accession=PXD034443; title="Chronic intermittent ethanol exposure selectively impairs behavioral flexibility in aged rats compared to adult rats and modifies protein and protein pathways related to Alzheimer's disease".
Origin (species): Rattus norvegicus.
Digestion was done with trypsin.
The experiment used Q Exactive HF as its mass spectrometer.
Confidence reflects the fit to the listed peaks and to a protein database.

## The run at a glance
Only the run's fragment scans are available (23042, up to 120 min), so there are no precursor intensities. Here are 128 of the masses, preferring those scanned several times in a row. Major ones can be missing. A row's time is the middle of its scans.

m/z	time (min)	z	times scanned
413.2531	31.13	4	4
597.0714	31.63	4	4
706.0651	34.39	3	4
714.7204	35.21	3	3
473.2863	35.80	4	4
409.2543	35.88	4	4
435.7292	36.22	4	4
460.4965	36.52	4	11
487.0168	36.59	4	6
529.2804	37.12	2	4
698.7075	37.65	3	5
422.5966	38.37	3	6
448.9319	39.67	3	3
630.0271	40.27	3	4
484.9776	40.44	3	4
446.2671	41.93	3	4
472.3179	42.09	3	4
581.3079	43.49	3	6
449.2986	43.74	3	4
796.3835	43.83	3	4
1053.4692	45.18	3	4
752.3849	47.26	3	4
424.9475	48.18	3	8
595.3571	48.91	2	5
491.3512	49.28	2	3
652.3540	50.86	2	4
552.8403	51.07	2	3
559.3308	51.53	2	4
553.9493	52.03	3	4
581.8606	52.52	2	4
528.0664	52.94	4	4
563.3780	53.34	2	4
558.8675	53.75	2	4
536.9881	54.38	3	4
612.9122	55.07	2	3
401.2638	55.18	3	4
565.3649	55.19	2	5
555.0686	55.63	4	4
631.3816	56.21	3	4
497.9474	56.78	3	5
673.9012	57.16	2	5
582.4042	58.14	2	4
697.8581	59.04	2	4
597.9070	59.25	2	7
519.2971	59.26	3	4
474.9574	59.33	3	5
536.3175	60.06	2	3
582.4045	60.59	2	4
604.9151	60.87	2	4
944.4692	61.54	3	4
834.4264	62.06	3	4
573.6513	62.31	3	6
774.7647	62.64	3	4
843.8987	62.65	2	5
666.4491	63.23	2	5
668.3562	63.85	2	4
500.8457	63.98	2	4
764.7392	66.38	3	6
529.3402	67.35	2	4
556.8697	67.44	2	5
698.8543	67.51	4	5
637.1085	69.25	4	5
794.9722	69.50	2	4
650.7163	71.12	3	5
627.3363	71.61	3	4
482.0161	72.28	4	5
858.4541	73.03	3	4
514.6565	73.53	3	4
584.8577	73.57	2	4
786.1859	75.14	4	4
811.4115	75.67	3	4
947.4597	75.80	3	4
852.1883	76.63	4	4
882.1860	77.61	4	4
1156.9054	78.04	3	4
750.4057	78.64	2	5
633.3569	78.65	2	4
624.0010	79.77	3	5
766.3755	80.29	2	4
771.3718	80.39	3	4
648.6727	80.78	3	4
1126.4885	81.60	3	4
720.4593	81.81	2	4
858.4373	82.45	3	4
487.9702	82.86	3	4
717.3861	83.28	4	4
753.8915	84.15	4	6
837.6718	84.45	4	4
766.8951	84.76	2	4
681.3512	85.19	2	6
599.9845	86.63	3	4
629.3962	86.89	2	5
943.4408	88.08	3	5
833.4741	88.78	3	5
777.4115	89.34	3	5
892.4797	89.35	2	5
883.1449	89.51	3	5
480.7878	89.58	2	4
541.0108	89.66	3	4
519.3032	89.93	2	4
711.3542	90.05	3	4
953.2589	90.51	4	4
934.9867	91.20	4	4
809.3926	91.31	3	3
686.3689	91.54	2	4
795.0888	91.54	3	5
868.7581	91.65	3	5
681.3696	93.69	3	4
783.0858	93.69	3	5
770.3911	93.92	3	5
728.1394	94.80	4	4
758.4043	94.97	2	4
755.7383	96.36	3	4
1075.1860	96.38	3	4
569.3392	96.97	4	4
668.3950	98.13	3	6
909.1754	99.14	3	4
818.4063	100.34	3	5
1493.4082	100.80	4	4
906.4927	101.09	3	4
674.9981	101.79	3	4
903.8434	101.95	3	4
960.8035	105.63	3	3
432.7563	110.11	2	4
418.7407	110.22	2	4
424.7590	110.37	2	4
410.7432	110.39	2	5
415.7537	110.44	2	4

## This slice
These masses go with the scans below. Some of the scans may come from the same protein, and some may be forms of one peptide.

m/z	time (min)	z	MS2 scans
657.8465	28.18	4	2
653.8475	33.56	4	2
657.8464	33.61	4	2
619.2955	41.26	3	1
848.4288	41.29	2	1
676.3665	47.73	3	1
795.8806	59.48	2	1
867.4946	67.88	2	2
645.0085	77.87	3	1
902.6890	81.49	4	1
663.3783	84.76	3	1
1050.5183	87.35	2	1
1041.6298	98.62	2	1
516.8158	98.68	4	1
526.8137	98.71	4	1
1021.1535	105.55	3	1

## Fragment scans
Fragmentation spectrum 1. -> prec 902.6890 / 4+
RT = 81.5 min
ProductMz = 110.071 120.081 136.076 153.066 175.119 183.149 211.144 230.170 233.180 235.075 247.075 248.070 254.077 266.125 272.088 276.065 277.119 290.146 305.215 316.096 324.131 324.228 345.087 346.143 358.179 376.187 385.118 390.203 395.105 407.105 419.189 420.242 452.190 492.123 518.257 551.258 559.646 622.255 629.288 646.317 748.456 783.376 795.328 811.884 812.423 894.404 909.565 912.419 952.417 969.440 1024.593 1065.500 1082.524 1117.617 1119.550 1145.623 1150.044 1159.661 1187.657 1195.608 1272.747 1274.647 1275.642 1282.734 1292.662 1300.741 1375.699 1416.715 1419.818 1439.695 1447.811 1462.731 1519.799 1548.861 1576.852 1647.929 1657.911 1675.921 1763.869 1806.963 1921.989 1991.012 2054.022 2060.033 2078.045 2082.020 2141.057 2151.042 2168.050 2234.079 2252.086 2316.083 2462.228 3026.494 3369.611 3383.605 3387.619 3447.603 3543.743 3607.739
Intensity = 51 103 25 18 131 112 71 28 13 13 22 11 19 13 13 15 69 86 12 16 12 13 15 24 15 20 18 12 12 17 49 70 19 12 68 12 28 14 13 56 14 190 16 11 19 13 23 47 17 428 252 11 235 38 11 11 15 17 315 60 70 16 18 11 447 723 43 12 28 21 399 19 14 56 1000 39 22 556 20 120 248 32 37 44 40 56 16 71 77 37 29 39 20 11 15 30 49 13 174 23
Candidate sequences:
#1 (tmtpro)-DGK(tmtpro)DYIFEVMDC(cam)SM(ox)PLIGEHQVEDR (prob. 99%)
Source protein: Synapsin-2 (Syn2, Q63537)
Ion assignments:
110.071	imm(H)
120.081	imm(F)
136.076	imm(Y)
175.119	y1
183.149	PL-CO internal
211.144	PL internal
235.075	SM(ox) internal
247.075	MD internal
248.070	C(cam)S internal
266.125	HQ internal
276.065	DC(cam) internal
277.119	FE internal
290.146	y2
305.215	intact tag
324.131	GEH internal
324.228	PLI internal
346.143	VMD internal
358.179	M(ox)PL internal
376.187	FEV internal
390.203	IFE internal
395.105	C(cam)SM(ox) internal
407.105	MDC(cam) internal
419.189	y3
420.242	b1
452.190	GEHQ internal
518.257	y4
629.288	y5-NH3
646.317	y5
783.376	y6
894.404	y7-H2O
909.565	b3
912.419	y7
952.417	y8-NH3
969.440	y8
1024.593	b4
1065.500	y9-NH3
1082.524	y9
1150.044	b14-NH3++
1159.661	a5
1187.657	b5
1195.608	y10
1272.747	a6
1274.647	y11-H2O
1275.642	y11-NH3
1282.734	b6-H2O
1292.662	y11
1300.741	b6
1375.699	y12-CH4SO
1419.818	a7
1439.695	y12
1447.811	b7
1462.731	y13-CH4SO
1548.861	a8
1576.852	b8
1647.929	a9
1657.911	b9-H2O
1675.921	b9
1806.963	b10
1921.989	b11
2054.022	a12
2082.020	b12
2151.042	b13-H2O
2252.086	b14-CH4SO
2316.083	b14
2462.228	b16-CH4SO
3026.494	b21-CH4SO
3369.611	b24-CH4SO
3607.739	p

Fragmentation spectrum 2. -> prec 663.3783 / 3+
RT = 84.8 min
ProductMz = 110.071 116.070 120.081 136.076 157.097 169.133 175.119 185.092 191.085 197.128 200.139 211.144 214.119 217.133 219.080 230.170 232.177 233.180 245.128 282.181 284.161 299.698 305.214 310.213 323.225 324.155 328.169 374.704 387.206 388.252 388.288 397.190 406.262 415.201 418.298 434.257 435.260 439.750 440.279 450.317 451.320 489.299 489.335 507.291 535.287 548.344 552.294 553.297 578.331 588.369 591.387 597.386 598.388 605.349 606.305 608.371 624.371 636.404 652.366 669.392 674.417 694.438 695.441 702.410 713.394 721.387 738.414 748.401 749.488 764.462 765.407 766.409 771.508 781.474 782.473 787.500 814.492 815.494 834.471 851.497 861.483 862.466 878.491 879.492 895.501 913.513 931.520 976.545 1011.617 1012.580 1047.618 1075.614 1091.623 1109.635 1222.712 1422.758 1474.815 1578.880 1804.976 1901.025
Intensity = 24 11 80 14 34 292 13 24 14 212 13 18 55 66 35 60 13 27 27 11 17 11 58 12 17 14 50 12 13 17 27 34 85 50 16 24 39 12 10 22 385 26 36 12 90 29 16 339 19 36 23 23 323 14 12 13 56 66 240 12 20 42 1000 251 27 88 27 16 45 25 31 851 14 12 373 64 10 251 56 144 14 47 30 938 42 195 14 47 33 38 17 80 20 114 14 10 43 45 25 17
Candidate sequences:
#1 (tmtpro)-TM(ox)VNLPVMSPFK(tmtpro) (prob. 99%)
Source protein: Inositol-trisphosphate 3-kinase A (Itpka, P17105)
Ion assignments:
120.081	imm(F)
157.097	SP-CO internal
169.133	PV-CO internal
185.092	SP internal
191.085	MS-CO internal
197.128	PV internal
211.144	LP internal
214.119	VN internal
217.133	PF-CO internal
219.080	MS internal
245.128	PF internal
299.698	y2++
305.214	intact tag
310.213	LPV internal
328.169	PVM internal
406.262	b1
415.201	PVMS internal
451.320	y1
489.299	b2-CH4SO
535.287	b2-H2O
553.297	b2
588.369	b3-CH4SO
598.388	y2
624.371	a3
652.366	b3
695.441	y3
702.410	b4-CH4SO
738.414	a4
748.401	b4-H2O
764.462	y4-H2O
766.409	b4
782.473	y4
815.494	b5-CH4SO
851.497	a5
861.483	b5-H2O
862.466	b5-NH3
879.492	b5
895.501	y5-H2O
913.513	y5
976.545	b6
1011.617	b7-CH4SO
1012.580	y6
1047.618	a7
1075.614	b7
1091.623	y7-H2O
1109.635	y7
1222.712	y8

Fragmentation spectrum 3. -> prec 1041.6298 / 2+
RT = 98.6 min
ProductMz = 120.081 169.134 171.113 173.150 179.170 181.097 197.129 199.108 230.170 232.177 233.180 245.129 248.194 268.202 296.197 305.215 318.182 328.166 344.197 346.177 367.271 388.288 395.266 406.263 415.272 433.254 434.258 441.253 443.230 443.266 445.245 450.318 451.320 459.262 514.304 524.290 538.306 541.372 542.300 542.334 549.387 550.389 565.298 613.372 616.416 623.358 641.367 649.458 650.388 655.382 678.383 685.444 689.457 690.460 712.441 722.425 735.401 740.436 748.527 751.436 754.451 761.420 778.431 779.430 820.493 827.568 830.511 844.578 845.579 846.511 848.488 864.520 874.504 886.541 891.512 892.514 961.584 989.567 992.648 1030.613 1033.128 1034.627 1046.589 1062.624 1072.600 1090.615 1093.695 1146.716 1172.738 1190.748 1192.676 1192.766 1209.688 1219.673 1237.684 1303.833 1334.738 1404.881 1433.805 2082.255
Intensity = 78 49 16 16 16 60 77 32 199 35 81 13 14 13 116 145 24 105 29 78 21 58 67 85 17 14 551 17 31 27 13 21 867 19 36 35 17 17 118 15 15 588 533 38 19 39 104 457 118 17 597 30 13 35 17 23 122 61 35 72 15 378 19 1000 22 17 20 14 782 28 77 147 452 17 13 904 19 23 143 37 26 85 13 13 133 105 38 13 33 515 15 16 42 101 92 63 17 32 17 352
Candidate sequences:
#1 (tmtpro)-EMLTLPTFPVVVK(tmtpro) (prob. 99%)
Source protein: Synapsin-2 (Syn2, Q63537)
Ion assignments:
120.081	imm(F)
169.134	PV-CO internal
171.113	PT-CO internal
181.097	PT-H2O internal
197.129	PV internal
199.108	PT internal
245.129	FP internal
296.197	PVV internal
305.215	intact tag
344.197	FPV internal
346.177	MLT internal
395.266	PVVV internal
406.263	a1
434.258	b1
443.230	PTFP internal
443.266	FPVV internal
445.245	TFPV internal
451.320	y1
459.262	MLTL internal
542.300	PTFPV internal
550.389	y2
565.298	b2
641.367	PTFPVV internal
649.458	y3
650.388	a3
678.383	b3
748.527	y4
751.436	a4
761.420	b4-H2O
779.430	b4
845.579	y5
864.520	a5
874.504	b5-H2O
892.514	b5
989.567	b6
992.648	y6
1033.128	p-NH3++
1062.624	a7
1072.600	b7-H2O
1090.615	b7
1093.695	y7
1172.738	y8-H2O
1190.748	y8
1209.688	a8
1219.673	b8-H2O
1237.684	b8
1303.833	y9
1334.738	b9
1404.881	y10
1433.805	b10
2082.255	p

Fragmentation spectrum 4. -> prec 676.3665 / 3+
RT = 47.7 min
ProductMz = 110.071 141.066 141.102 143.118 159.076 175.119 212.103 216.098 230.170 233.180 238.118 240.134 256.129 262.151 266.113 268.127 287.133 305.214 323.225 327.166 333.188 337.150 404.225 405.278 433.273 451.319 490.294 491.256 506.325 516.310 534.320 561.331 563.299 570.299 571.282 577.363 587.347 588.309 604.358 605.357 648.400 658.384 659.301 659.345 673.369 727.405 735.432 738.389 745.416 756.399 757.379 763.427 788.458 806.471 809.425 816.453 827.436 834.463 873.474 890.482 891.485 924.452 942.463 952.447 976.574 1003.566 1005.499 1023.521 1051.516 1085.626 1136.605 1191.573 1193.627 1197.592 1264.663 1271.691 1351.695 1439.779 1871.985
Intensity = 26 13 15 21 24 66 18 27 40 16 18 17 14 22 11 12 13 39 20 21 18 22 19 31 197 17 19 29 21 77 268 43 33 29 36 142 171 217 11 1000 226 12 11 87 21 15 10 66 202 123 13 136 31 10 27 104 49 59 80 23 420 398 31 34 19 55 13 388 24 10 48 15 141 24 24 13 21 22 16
Candidate sequences:
#1 (tmtpro)-QTAASAGLVD(-h2o)APAPSAASR (prob. 90%)
Source protein: Synapsin-2 (Syn2, Q63537)
Ion assignments:
141.066	AS-H2O internal
159.076	AS internal
175.119	y1
216.098	SAG internal
238.118	APS-H2O internal
240.134	APA internal
256.129	APS internal
262.151	y2
266.113	D(-h2o)AP internal
268.127	VD(-h2o)A internal
287.133	ASAG internal
305.214	intact tag
327.166	APSA internal
333.188	y3
337.150	D(-h2o)APA internal
404.225	y4
405.278	a1
433.273	b1
491.256	y5
506.325	a2
516.310	b2-H2O
534.320	b2
570.299	y6-H2O
571.282	y6-NH3
577.363	a3
587.347	b3-H2O
588.309	y6
605.357	b3
658.384	b4-H2O
659.345	y7
735.432	a5
738.389	y8-H2O
745.416	b5-H2O
756.399	y8
763.427	b5
806.471	a6
809.425	y9-H2O
816.453	b6-H2O
827.436	y9
834.463	b6
873.474	b7-H2O
891.485	b7
924.452	y10
1023.521	y11
1085.626	b9-H2O
1136.605	y12
1193.627	y13
1264.663	y14
1271.691	b11
1351.695	y15
1439.779	b13

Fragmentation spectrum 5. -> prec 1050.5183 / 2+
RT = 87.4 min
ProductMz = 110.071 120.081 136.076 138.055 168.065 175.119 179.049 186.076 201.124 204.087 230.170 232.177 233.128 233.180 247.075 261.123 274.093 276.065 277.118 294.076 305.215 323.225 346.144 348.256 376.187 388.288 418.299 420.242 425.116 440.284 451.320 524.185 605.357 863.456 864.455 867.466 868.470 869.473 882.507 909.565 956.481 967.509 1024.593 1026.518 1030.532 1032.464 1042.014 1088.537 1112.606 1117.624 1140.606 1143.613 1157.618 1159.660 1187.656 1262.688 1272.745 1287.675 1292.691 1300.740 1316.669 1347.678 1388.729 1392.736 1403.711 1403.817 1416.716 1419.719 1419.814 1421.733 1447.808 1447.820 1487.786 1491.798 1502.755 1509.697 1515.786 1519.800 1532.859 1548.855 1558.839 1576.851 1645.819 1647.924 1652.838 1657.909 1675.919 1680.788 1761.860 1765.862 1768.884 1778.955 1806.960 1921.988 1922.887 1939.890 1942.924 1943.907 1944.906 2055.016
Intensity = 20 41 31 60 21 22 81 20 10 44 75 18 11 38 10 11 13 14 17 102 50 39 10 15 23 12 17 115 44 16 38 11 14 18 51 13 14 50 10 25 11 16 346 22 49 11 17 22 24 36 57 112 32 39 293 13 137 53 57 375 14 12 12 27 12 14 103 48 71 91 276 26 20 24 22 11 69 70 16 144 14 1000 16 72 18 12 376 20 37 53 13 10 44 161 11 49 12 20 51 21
Relative to scan 1, the neutral mass is about 1507.70 Da lighter. The peaks in common include scan 1's b4, b5, b6, b7, b8, b9, b10 and b11.
Candidate sequences:
#1 (tmtpro)-DGK(tmtpro)DYIFEVMDC(cam) (prob. 99%)
Source protein: Synapsin-2 (Syn2, Q63537)
Ion assignments:
120.081	imm(F)
136.076	imm(Y)
179.049	y1
247.075	MD internal
276.065	y2-H2O
277.118	FE internal
294.076	y2
305.215	intact tag
346.144	VMD internal
376.187	FEV internal
420.242	b1
425.116	y3
524.185	y4
605.357	GK(tmtpro)D internal
909.565	b3
1024.593	b4
1159.660	a5
1187.656	b5
1272.745	a6
1300.740	b6
1419.814	a7
1447.808	b7
1548.855	a8
1558.839	b8-H2O
1576.851	b8
1647.924	a9
1657.909	b9-H2O
1675.919	b9
1680.788	y11
1778.955	a10
1806.960	b10
1921.988	b11

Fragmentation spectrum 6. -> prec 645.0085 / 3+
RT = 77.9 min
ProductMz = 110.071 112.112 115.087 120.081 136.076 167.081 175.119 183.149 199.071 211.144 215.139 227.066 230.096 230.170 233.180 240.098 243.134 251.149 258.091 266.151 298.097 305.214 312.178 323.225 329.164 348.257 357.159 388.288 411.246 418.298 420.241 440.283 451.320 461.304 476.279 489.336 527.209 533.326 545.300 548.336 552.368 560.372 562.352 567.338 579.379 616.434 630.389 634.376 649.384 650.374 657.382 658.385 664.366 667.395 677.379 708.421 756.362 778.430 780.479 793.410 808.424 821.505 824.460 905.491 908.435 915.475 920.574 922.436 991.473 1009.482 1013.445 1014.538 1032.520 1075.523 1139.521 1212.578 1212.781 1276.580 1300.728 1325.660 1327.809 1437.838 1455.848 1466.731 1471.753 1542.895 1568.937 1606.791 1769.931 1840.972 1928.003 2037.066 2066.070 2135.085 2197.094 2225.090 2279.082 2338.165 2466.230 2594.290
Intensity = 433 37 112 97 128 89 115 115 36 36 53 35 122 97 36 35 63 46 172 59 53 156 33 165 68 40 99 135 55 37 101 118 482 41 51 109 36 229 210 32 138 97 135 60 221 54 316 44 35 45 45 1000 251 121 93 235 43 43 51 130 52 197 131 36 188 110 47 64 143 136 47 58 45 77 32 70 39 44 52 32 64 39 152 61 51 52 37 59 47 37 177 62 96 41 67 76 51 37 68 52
Candidate sequences: unidentified

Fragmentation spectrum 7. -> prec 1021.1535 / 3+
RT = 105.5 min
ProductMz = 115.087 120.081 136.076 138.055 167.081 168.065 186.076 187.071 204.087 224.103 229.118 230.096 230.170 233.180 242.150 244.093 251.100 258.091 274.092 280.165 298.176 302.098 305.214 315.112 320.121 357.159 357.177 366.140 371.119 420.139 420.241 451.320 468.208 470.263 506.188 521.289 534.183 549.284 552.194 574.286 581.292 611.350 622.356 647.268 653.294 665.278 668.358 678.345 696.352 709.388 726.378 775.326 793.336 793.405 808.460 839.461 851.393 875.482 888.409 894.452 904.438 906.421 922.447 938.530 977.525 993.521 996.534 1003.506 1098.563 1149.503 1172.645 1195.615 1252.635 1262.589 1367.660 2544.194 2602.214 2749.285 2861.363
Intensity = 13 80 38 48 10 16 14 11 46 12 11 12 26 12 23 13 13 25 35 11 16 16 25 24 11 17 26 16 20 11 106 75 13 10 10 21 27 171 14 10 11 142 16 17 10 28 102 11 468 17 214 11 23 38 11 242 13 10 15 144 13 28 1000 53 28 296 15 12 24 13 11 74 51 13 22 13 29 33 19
Candidate sequences:
#1 DGESYLQLQDLLDGFDGPC(cam)VLDC(cam)K(tmtpro) (prob. 99%)
Source protein: Inositol-trisphosphate 3-kinase A (Itpka, P17105)
Ion assignments:
120.081	imm(F)
136.076	imm(Y)
302.098	b3
305.214	intact tag
315.112	GPC(cam) internal
357.159	PC(cam)V internal
357.177	LQD internal
371.119	b4-H2O
451.320	y1
470.263	LQDL internal
534.183	b5-H2O
552.194	b5
611.350	y2
647.268	b6-H2O
665.278	b6
726.378	y3
775.326	b7-H2O
793.336	b7
839.461	y4
888.409	b8-H2O
906.421	b8
938.530	y5
1098.563	y6
1149.503	b10
1195.615	y7
1252.635	y8
1262.589	b11
1367.660	y9

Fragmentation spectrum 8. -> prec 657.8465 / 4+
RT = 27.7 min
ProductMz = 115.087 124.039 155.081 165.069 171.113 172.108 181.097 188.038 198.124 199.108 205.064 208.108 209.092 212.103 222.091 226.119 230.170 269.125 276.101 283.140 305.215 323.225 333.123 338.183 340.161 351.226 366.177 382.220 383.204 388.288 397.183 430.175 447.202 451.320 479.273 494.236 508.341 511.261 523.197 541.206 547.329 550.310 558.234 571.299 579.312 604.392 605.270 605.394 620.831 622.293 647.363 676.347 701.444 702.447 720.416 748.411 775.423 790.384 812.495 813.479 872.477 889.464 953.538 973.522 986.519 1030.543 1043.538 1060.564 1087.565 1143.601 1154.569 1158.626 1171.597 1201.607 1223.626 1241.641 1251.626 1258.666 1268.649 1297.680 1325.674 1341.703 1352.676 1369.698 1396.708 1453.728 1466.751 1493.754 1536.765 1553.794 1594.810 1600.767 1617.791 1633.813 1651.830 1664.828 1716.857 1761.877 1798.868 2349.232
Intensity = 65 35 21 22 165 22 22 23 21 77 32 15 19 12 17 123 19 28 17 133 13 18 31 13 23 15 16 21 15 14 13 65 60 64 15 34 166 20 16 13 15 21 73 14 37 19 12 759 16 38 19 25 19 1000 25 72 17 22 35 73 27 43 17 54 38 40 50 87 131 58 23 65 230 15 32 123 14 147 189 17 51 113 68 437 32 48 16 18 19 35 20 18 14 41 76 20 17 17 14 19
Candidate sequences:
#1 TPPQRPAPQGGPGQPQGM(ox)QPPGK(tmtpro) (prob. 98%)
Source protein: Synapsin-2 (Syn2, Q63537)
Ion assignments:
155.081	GP internal
171.113	a2
181.097	b2-H2O
198.124	PQ-CO internal
199.108	b2
205.064	GM(ox) internal
212.103	GGP internal
226.119	PQ internal
269.125	GGPG internal
276.101	M(ox)Q internal
283.140	PQG internal
305.215	intact tag
333.123	QGM(ox) internal
340.161	PQGG internal
382.220	PQR internal
430.175	PQGM(ox) internal
451.320	y1
479.273	PPQR internal
494.236	PQGGPG internal
508.341	y2
550.310	PQRPA internal
558.234	PQGM(ox)Q internal
605.394	y3
647.363	PPQRPA internal
676.347	b14-H2O++
702.447	y4
720.416	a7
748.411	b7
813.479	y5-NH3
973.522	b9
1030.543	b10
1087.565	b11
1223.626	b13-H2O
1241.641	b13
1341.703	a14
1352.676	b14-NH3
1369.698	b14
1466.751	b15
1594.810	b16
1633.813	b17-H2O
1651.830	b17
1798.868	b18

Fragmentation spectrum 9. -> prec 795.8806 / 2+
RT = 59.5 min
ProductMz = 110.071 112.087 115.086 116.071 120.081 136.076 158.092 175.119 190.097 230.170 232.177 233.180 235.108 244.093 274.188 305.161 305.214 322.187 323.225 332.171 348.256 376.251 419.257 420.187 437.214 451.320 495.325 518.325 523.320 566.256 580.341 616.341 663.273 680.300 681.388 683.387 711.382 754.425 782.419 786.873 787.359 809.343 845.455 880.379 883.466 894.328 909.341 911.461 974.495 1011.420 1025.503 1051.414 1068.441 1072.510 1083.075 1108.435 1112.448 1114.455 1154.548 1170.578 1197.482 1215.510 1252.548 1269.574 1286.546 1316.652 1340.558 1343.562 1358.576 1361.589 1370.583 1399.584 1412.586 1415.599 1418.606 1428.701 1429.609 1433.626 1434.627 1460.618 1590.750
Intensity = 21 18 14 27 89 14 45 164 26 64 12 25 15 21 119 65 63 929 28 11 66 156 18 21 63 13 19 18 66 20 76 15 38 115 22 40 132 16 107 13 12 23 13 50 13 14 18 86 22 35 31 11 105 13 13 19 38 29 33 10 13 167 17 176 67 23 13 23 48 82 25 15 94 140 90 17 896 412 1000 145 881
Candidate sequences:
#1 (tmtpro)-AFGMAENEDFR (prob. 99%)
Source protein: Synapsin-2 (Syn2, Q63537)
Ion assignments:
112.087	imm(R-NH3)
120.081	imm(F)
158.092	y1-NH3
175.119	y1
305.161	y2-NH3
305.214	intact tag
322.187	y2
348.256	a1
376.251	b1
420.187	y3-NH3
437.214	y3
495.325	a2
523.320	b2
566.256	y4
580.341	b3
663.273	y5-NH3
680.300	y5
683.387	a4
711.382	b4
754.425	a5
782.419	b5
786.873	p-H2O++
809.343	y6
880.379	y7
883.466	a6
911.461	b6
1011.420	y8
1025.503	b7
1051.414	y9-NH3
1068.441	y9
1154.548	b8
1215.510	y10
1252.548	b9-NH3
1269.574	b9
1590.750	p

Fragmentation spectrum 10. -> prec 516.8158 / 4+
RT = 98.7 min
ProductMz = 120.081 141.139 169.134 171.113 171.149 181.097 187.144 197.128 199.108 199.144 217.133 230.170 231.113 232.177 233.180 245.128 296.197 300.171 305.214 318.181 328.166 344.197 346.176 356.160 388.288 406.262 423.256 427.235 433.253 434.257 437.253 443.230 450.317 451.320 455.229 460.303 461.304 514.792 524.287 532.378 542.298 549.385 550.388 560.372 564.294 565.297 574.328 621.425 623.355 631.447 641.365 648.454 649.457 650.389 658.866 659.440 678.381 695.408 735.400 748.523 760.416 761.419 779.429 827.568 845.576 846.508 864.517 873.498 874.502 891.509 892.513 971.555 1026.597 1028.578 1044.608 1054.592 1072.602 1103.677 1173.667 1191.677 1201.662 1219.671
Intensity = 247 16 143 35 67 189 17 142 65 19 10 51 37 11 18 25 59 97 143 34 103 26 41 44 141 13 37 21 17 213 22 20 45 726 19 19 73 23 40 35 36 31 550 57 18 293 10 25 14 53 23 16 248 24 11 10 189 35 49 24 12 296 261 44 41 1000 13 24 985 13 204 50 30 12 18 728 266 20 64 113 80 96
Candidate sequences: no confident match

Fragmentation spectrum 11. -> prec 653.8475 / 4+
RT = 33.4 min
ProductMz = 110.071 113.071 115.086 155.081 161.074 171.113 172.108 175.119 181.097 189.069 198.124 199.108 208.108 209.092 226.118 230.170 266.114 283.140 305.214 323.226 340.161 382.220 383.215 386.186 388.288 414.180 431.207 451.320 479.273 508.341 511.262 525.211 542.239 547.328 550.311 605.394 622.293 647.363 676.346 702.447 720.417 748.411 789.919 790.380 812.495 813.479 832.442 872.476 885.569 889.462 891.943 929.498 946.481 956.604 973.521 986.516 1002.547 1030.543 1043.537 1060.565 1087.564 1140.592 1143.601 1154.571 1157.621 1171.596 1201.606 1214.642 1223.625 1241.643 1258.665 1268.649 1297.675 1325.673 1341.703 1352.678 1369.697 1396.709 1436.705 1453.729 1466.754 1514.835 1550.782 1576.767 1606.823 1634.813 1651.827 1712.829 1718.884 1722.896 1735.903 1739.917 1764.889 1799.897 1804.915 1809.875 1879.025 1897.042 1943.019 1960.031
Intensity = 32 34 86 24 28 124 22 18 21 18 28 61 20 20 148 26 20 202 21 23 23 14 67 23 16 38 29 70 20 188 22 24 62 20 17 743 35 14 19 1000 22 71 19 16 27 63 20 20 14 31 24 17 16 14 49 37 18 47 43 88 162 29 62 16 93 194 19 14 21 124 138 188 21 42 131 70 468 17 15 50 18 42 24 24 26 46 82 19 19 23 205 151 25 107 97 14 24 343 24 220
Compared with scan 8, the neutral mass is about 16.00 Da lighter. Shared peaks include scan 8's b13, b14, b15, b17, y1, y2, y3 and y4.
Candidate sequences:
#1 TPPQRPAPQGGPGQPQGMQPPGK(tmtpro) (prob. 99%)
Source protein: Synapsin-2 (Syn2, Q63537)
Ion assignments:
155.081	GP internal
161.074	GM-CO internal
171.113	a2
181.097	b2-H2O
189.069	GM internal
198.124	PQ-CO internal
199.108	b2
226.118	PQ internal
283.140	PQG internal
305.214	intact tag
340.161	PQGG internal
382.220	PQR internal
414.180	PQGM internal
451.320	y1
479.273	PPQR internal
508.341	y2
542.239	PQGMQ internal
550.311	PQRPA internal
605.394	y3
647.363	PPQRPA internal
676.346	b14-H2O++
702.447	y4
720.417	a7
748.411	b7
813.479	y5-NH3
891.943	b18++
973.521	b9
1002.547	a10
1030.543	b10
1087.564	b11
1223.625	b13-H2O
1241.643	b13
1341.703	a14
1352.678	b14-NH3
1369.697	b14
1466.754	b15
1634.813	b17-NH3
1651.827	b17

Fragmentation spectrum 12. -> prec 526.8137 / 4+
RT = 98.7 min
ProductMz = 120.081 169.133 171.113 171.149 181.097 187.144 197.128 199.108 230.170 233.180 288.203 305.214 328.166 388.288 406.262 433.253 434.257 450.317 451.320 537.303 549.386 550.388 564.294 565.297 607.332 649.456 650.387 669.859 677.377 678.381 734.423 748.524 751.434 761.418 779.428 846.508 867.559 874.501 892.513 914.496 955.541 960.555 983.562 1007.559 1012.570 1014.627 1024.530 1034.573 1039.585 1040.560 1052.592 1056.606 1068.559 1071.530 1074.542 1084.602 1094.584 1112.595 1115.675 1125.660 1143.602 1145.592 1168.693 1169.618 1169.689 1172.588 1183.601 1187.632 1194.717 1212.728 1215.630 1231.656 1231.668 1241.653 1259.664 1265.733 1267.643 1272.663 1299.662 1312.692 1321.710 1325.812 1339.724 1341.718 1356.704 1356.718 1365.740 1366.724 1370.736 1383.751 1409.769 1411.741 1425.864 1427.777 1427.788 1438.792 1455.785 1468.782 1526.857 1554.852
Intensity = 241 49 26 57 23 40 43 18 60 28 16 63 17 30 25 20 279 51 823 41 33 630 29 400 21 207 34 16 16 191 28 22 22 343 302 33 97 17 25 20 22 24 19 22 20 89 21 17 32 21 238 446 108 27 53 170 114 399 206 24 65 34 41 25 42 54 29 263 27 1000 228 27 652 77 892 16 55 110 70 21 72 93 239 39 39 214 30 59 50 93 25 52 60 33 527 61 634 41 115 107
Candidate sequences: no reliable match

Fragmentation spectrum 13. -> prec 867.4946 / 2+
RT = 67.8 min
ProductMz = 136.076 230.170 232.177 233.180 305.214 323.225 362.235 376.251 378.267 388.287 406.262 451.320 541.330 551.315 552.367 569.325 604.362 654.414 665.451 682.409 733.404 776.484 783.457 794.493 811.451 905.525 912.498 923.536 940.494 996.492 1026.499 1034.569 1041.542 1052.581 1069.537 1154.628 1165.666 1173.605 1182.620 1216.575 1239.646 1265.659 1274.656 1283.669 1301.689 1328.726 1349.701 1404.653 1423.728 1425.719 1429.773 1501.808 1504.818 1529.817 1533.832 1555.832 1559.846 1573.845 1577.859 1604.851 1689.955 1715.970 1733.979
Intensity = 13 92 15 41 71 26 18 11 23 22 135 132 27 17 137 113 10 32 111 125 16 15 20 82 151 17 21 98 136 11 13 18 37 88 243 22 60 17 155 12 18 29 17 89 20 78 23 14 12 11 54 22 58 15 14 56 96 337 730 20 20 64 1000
Candidate sequences:
#1 (tmtpro)-TYLEEELTK(tmtpro) (prob. 99%)
Source protein: Inositol-trisphosphate 3-kinase A (Itpka, P17105) (or a close relative)
Ion assignments:
136.076	imm(Y)
305.214	intact tag
378.267	a1
406.262	b1
451.320	y1
541.330	a2
551.315	b2-H2O
552.367	y2
569.325	b2
654.414	a3
665.451	y3
682.409	b3
776.484	y4-H2O
783.457	a4
794.493	y4
811.451	b4
905.525	y5-H2O
912.498	a5
923.536	y5
940.494	b5
1034.569	y6-H2O
1041.542	a6
1052.581	y6
1069.537	b6
1154.628	a7
1165.666	y7
1182.620	b7
1265.659	b8-H2O
1283.669	b8
1328.726	y8
1733.979	p

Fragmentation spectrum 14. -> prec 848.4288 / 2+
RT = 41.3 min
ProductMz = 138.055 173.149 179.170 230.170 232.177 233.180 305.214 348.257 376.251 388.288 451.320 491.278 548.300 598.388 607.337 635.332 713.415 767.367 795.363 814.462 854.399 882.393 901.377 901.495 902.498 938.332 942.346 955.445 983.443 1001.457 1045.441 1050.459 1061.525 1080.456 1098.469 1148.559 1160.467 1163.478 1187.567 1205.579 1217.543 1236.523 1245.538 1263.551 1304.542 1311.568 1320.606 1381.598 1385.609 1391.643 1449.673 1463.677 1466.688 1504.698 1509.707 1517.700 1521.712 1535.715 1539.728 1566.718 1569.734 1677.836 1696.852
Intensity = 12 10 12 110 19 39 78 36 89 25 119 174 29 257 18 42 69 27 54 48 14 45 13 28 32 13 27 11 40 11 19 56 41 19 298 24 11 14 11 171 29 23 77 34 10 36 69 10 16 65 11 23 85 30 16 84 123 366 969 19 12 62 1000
Candidate sequences:
#1 (tmtpro)-ADGSC(cam)STDFK(tmtpro) (prob. 99%)
Source protein: Inositol-trisphosphate 3-kinase A (Itpka, P17105)
Ion assignments:
305.214	intact tag
348.257	a1
376.251	b1
451.320	y1
491.278	b2
548.300	b3
598.388	y2
607.337	a4
635.332	b4
713.415	y3
767.367	a5
795.363	b5
814.462	y4
854.399	a6
882.393	b6
901.495	y5
902.498	y5 isotope
955.445	a7
983.443	b7
1061.525	y6
1080.456	b8-H2O
1098.469	b8
1148.559	y7
1187.567	y8-H2O
1205.579	y8
1217.543	a9
1245.538	b9
1320.606	y9

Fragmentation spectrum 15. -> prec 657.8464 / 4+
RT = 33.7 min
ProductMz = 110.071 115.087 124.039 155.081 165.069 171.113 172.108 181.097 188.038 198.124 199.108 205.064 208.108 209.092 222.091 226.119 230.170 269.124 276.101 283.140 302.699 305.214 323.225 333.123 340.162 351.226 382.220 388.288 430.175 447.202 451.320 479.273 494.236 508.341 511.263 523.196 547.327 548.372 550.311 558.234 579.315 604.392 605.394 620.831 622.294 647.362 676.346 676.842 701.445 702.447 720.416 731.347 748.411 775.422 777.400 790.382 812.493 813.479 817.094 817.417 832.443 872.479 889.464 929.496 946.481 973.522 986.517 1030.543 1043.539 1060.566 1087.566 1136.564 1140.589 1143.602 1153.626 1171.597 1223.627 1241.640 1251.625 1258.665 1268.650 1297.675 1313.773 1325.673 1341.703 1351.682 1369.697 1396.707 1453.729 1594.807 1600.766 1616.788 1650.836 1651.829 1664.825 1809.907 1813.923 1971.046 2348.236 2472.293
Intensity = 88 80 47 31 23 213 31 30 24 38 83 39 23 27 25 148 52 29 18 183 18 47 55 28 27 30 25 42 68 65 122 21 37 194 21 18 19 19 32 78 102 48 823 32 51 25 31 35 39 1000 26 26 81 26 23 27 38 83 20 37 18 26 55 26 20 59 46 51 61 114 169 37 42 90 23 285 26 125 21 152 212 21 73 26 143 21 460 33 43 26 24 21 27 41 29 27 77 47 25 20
The same precursor as scan 8, but 6 min later. Recurring here: that scan's b13, b14, b16, b17, y1, y2, y3 and y4.
Candidate sequences:
#1 TPPQRPAPQGGPGQPQGM(ox)QPPGK(tmtpro) (prob. 95%)
Source protein: Synapsin-2 (Syn2, Q63537)
Ion assignments:
155.081	GP internal
171.113	a2
181.097	b2-H2O
198.124	PQ-CO internal
199.108	b2
205.064	GM(ox) internal
226.119	PQ internal
269.124	GGPG internal
276.101	M(ox)Q internal
283.140	PQG internal
305.214	intact tag
333.123	QGM(ox) internal
340.162	PQGG internal
382.220	PQR internal
430.175	PQGM(ox) internal
451.320	y1
479.273	PPQR internal
494.236	PQGGPG internal
508.341	y2
550.311	PQRPA internal
558.234	PQGM(ox)Q internal
605.394	y3
647.362	PPQRPA internal
676.346	b14-H2O++
676.842	b14-NH3++
702.447	y4
720.416	a7
748.411	b7
813.479	y5-NH3
817.417	b17-H2O++
973.522	b9
1030.543	b10
1087.566	b11
1223.627	b13-H2O
1241.640	b13
1341.703	a14
1351.682	b14-H2O
1369.697	b14
1594.807	b16
1651.829	b17

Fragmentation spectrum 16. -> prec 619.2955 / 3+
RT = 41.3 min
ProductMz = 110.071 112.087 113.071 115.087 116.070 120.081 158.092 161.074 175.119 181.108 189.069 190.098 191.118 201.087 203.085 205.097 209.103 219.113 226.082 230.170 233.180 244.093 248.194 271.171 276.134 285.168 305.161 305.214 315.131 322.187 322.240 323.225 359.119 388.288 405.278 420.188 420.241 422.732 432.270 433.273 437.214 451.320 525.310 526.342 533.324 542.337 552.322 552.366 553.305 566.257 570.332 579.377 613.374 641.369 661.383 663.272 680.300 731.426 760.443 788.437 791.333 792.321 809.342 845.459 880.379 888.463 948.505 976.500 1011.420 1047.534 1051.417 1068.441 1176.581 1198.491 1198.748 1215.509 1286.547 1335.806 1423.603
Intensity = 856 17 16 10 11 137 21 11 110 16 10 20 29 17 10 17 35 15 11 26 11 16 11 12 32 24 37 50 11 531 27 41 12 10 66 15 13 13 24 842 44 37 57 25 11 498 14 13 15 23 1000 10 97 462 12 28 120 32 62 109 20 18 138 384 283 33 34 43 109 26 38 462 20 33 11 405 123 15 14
Relative to scan 9, the neutral mass is about 265.12 Da heavier. The peaks in common include that scan's y3, y4, y5, y6, y7, y8, y9 and y10. Shifted by that mass: that scan's b1 to 641.369 (b3 here), b2 to 788.437 (b4 here), b3 to 845.459 (b5 here), b4 to 976.500 (b6 here), b5 to 1047.534 (b7 here).
Candidate sequences:
#1 (tmtpro)-QHAFGMAENEDFR (prob. 99%)
Source protein: Synapsin-2 (Syn2, Q63537)
Ion assignments:
110.071	imm(H)
112.087	imm(R-NH3)
120.081	imm(F)
158.092	y1-NH3
161.074	GM-CO internal
175.119	y1
181.108	HA-CO internal
189.069	GM internal
201.087	AE internal
203.085	MA internal
205.097	FG internal
209.103	HA internal
219.113	y3++
226.082	EN-H2O internal
244.093	EN internal
276.134	AFG internal
305.161	y2-NH3
305.214	intact tag
315.131	AEN internal
322.187	y2
359.119	NED internal
405.278	a1
420.188	y3-NH3
433.273	b1
437.214	y3
542.337	a2
552.322	b2-H2O
553.305	b2-NH3
566.257	y4
570.332	b2
613.374	a3
641.369	b3
663.272	y5-NH3
680.300	y5
760.443	a4
788.437	b4
791.333	y6-H2O
792.321	y6-NH3
809.342	y6
845.459	b5
880.379	y7
948.505	a6
976.500	b6
1011.420	y8
1047.534	b7
1051.417	y9-NH3
1068.441	y9
1176.581	b8
1198.491	y10-NH3
1215.509	y10
1286.547	y11
1423.603	y12

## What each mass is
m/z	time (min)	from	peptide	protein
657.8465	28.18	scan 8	TPPQRPAPQGGPGQPQGM(ox)QPPGK(tmtpro)	Syn2
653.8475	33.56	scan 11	TPPQRPAPQGGPGQPQGMQPPGK(tmtpro)	Syn2
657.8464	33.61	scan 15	TPPQRPAPQGGPGQPQGM(ox)QPPGK(tmtpro)	Syn2
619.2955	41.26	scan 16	(tmtpro)-QHAFGMAENEDFR	Syn2
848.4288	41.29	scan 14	(tmtpro)-ADGSC(cam)STDFK(tmtpro)	Itpka
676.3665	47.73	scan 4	(tmtpro)-QTAASAGLVD(-h2o)APAPSAASR	Syn2
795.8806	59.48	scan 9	(tmtpro)-AFGMAENEDFR	Syn2
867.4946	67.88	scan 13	(tmtpro)-TYLEEELTK(tmtpro)	Itpka (or a close relative)
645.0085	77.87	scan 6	not assigned	-
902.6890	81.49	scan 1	(tmtpro)-DGK(tmtpro)DYIFEVMDC(cam)SM(ox)PLIGEHQVEDR	Syn2
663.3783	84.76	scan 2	(tmtpro)-TM(ox)VNLPVMSPFK(tmtpro)	Itpka
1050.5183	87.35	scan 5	(tmtpro)-DGK(tmtpro)DYIFEVMDC(cam)	Syn2
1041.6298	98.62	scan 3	(tmtpro)-EMLTLPTFPVVVK(tmtpro)	Syn2
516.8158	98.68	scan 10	not assigned	-
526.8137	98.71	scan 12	not assigned	-
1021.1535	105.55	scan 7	DGESYLQLQDLLDGFDGPC(cam)VLDC(cam)K(tmtpro)	Itpka

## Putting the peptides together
- Scans 1, 3, 4, 5, 8, 9, 11, 15 and 16: 7 peptides of Synapsin-2 (Syn2, Q63537). These scans cover residues 94-112, 188-200, 258-270, 380-404 and 449-471 of its 586 residues.
- Scans 2, 7, 13 and 14: 4 peptides of Inositol-trisphosphate 3-kinase A (Itpka, P17105). These scans cover residues 170-181, 239-262, 267-275 and 336-345 of its 459 residues. 1 of the peptides could also come from a close relative.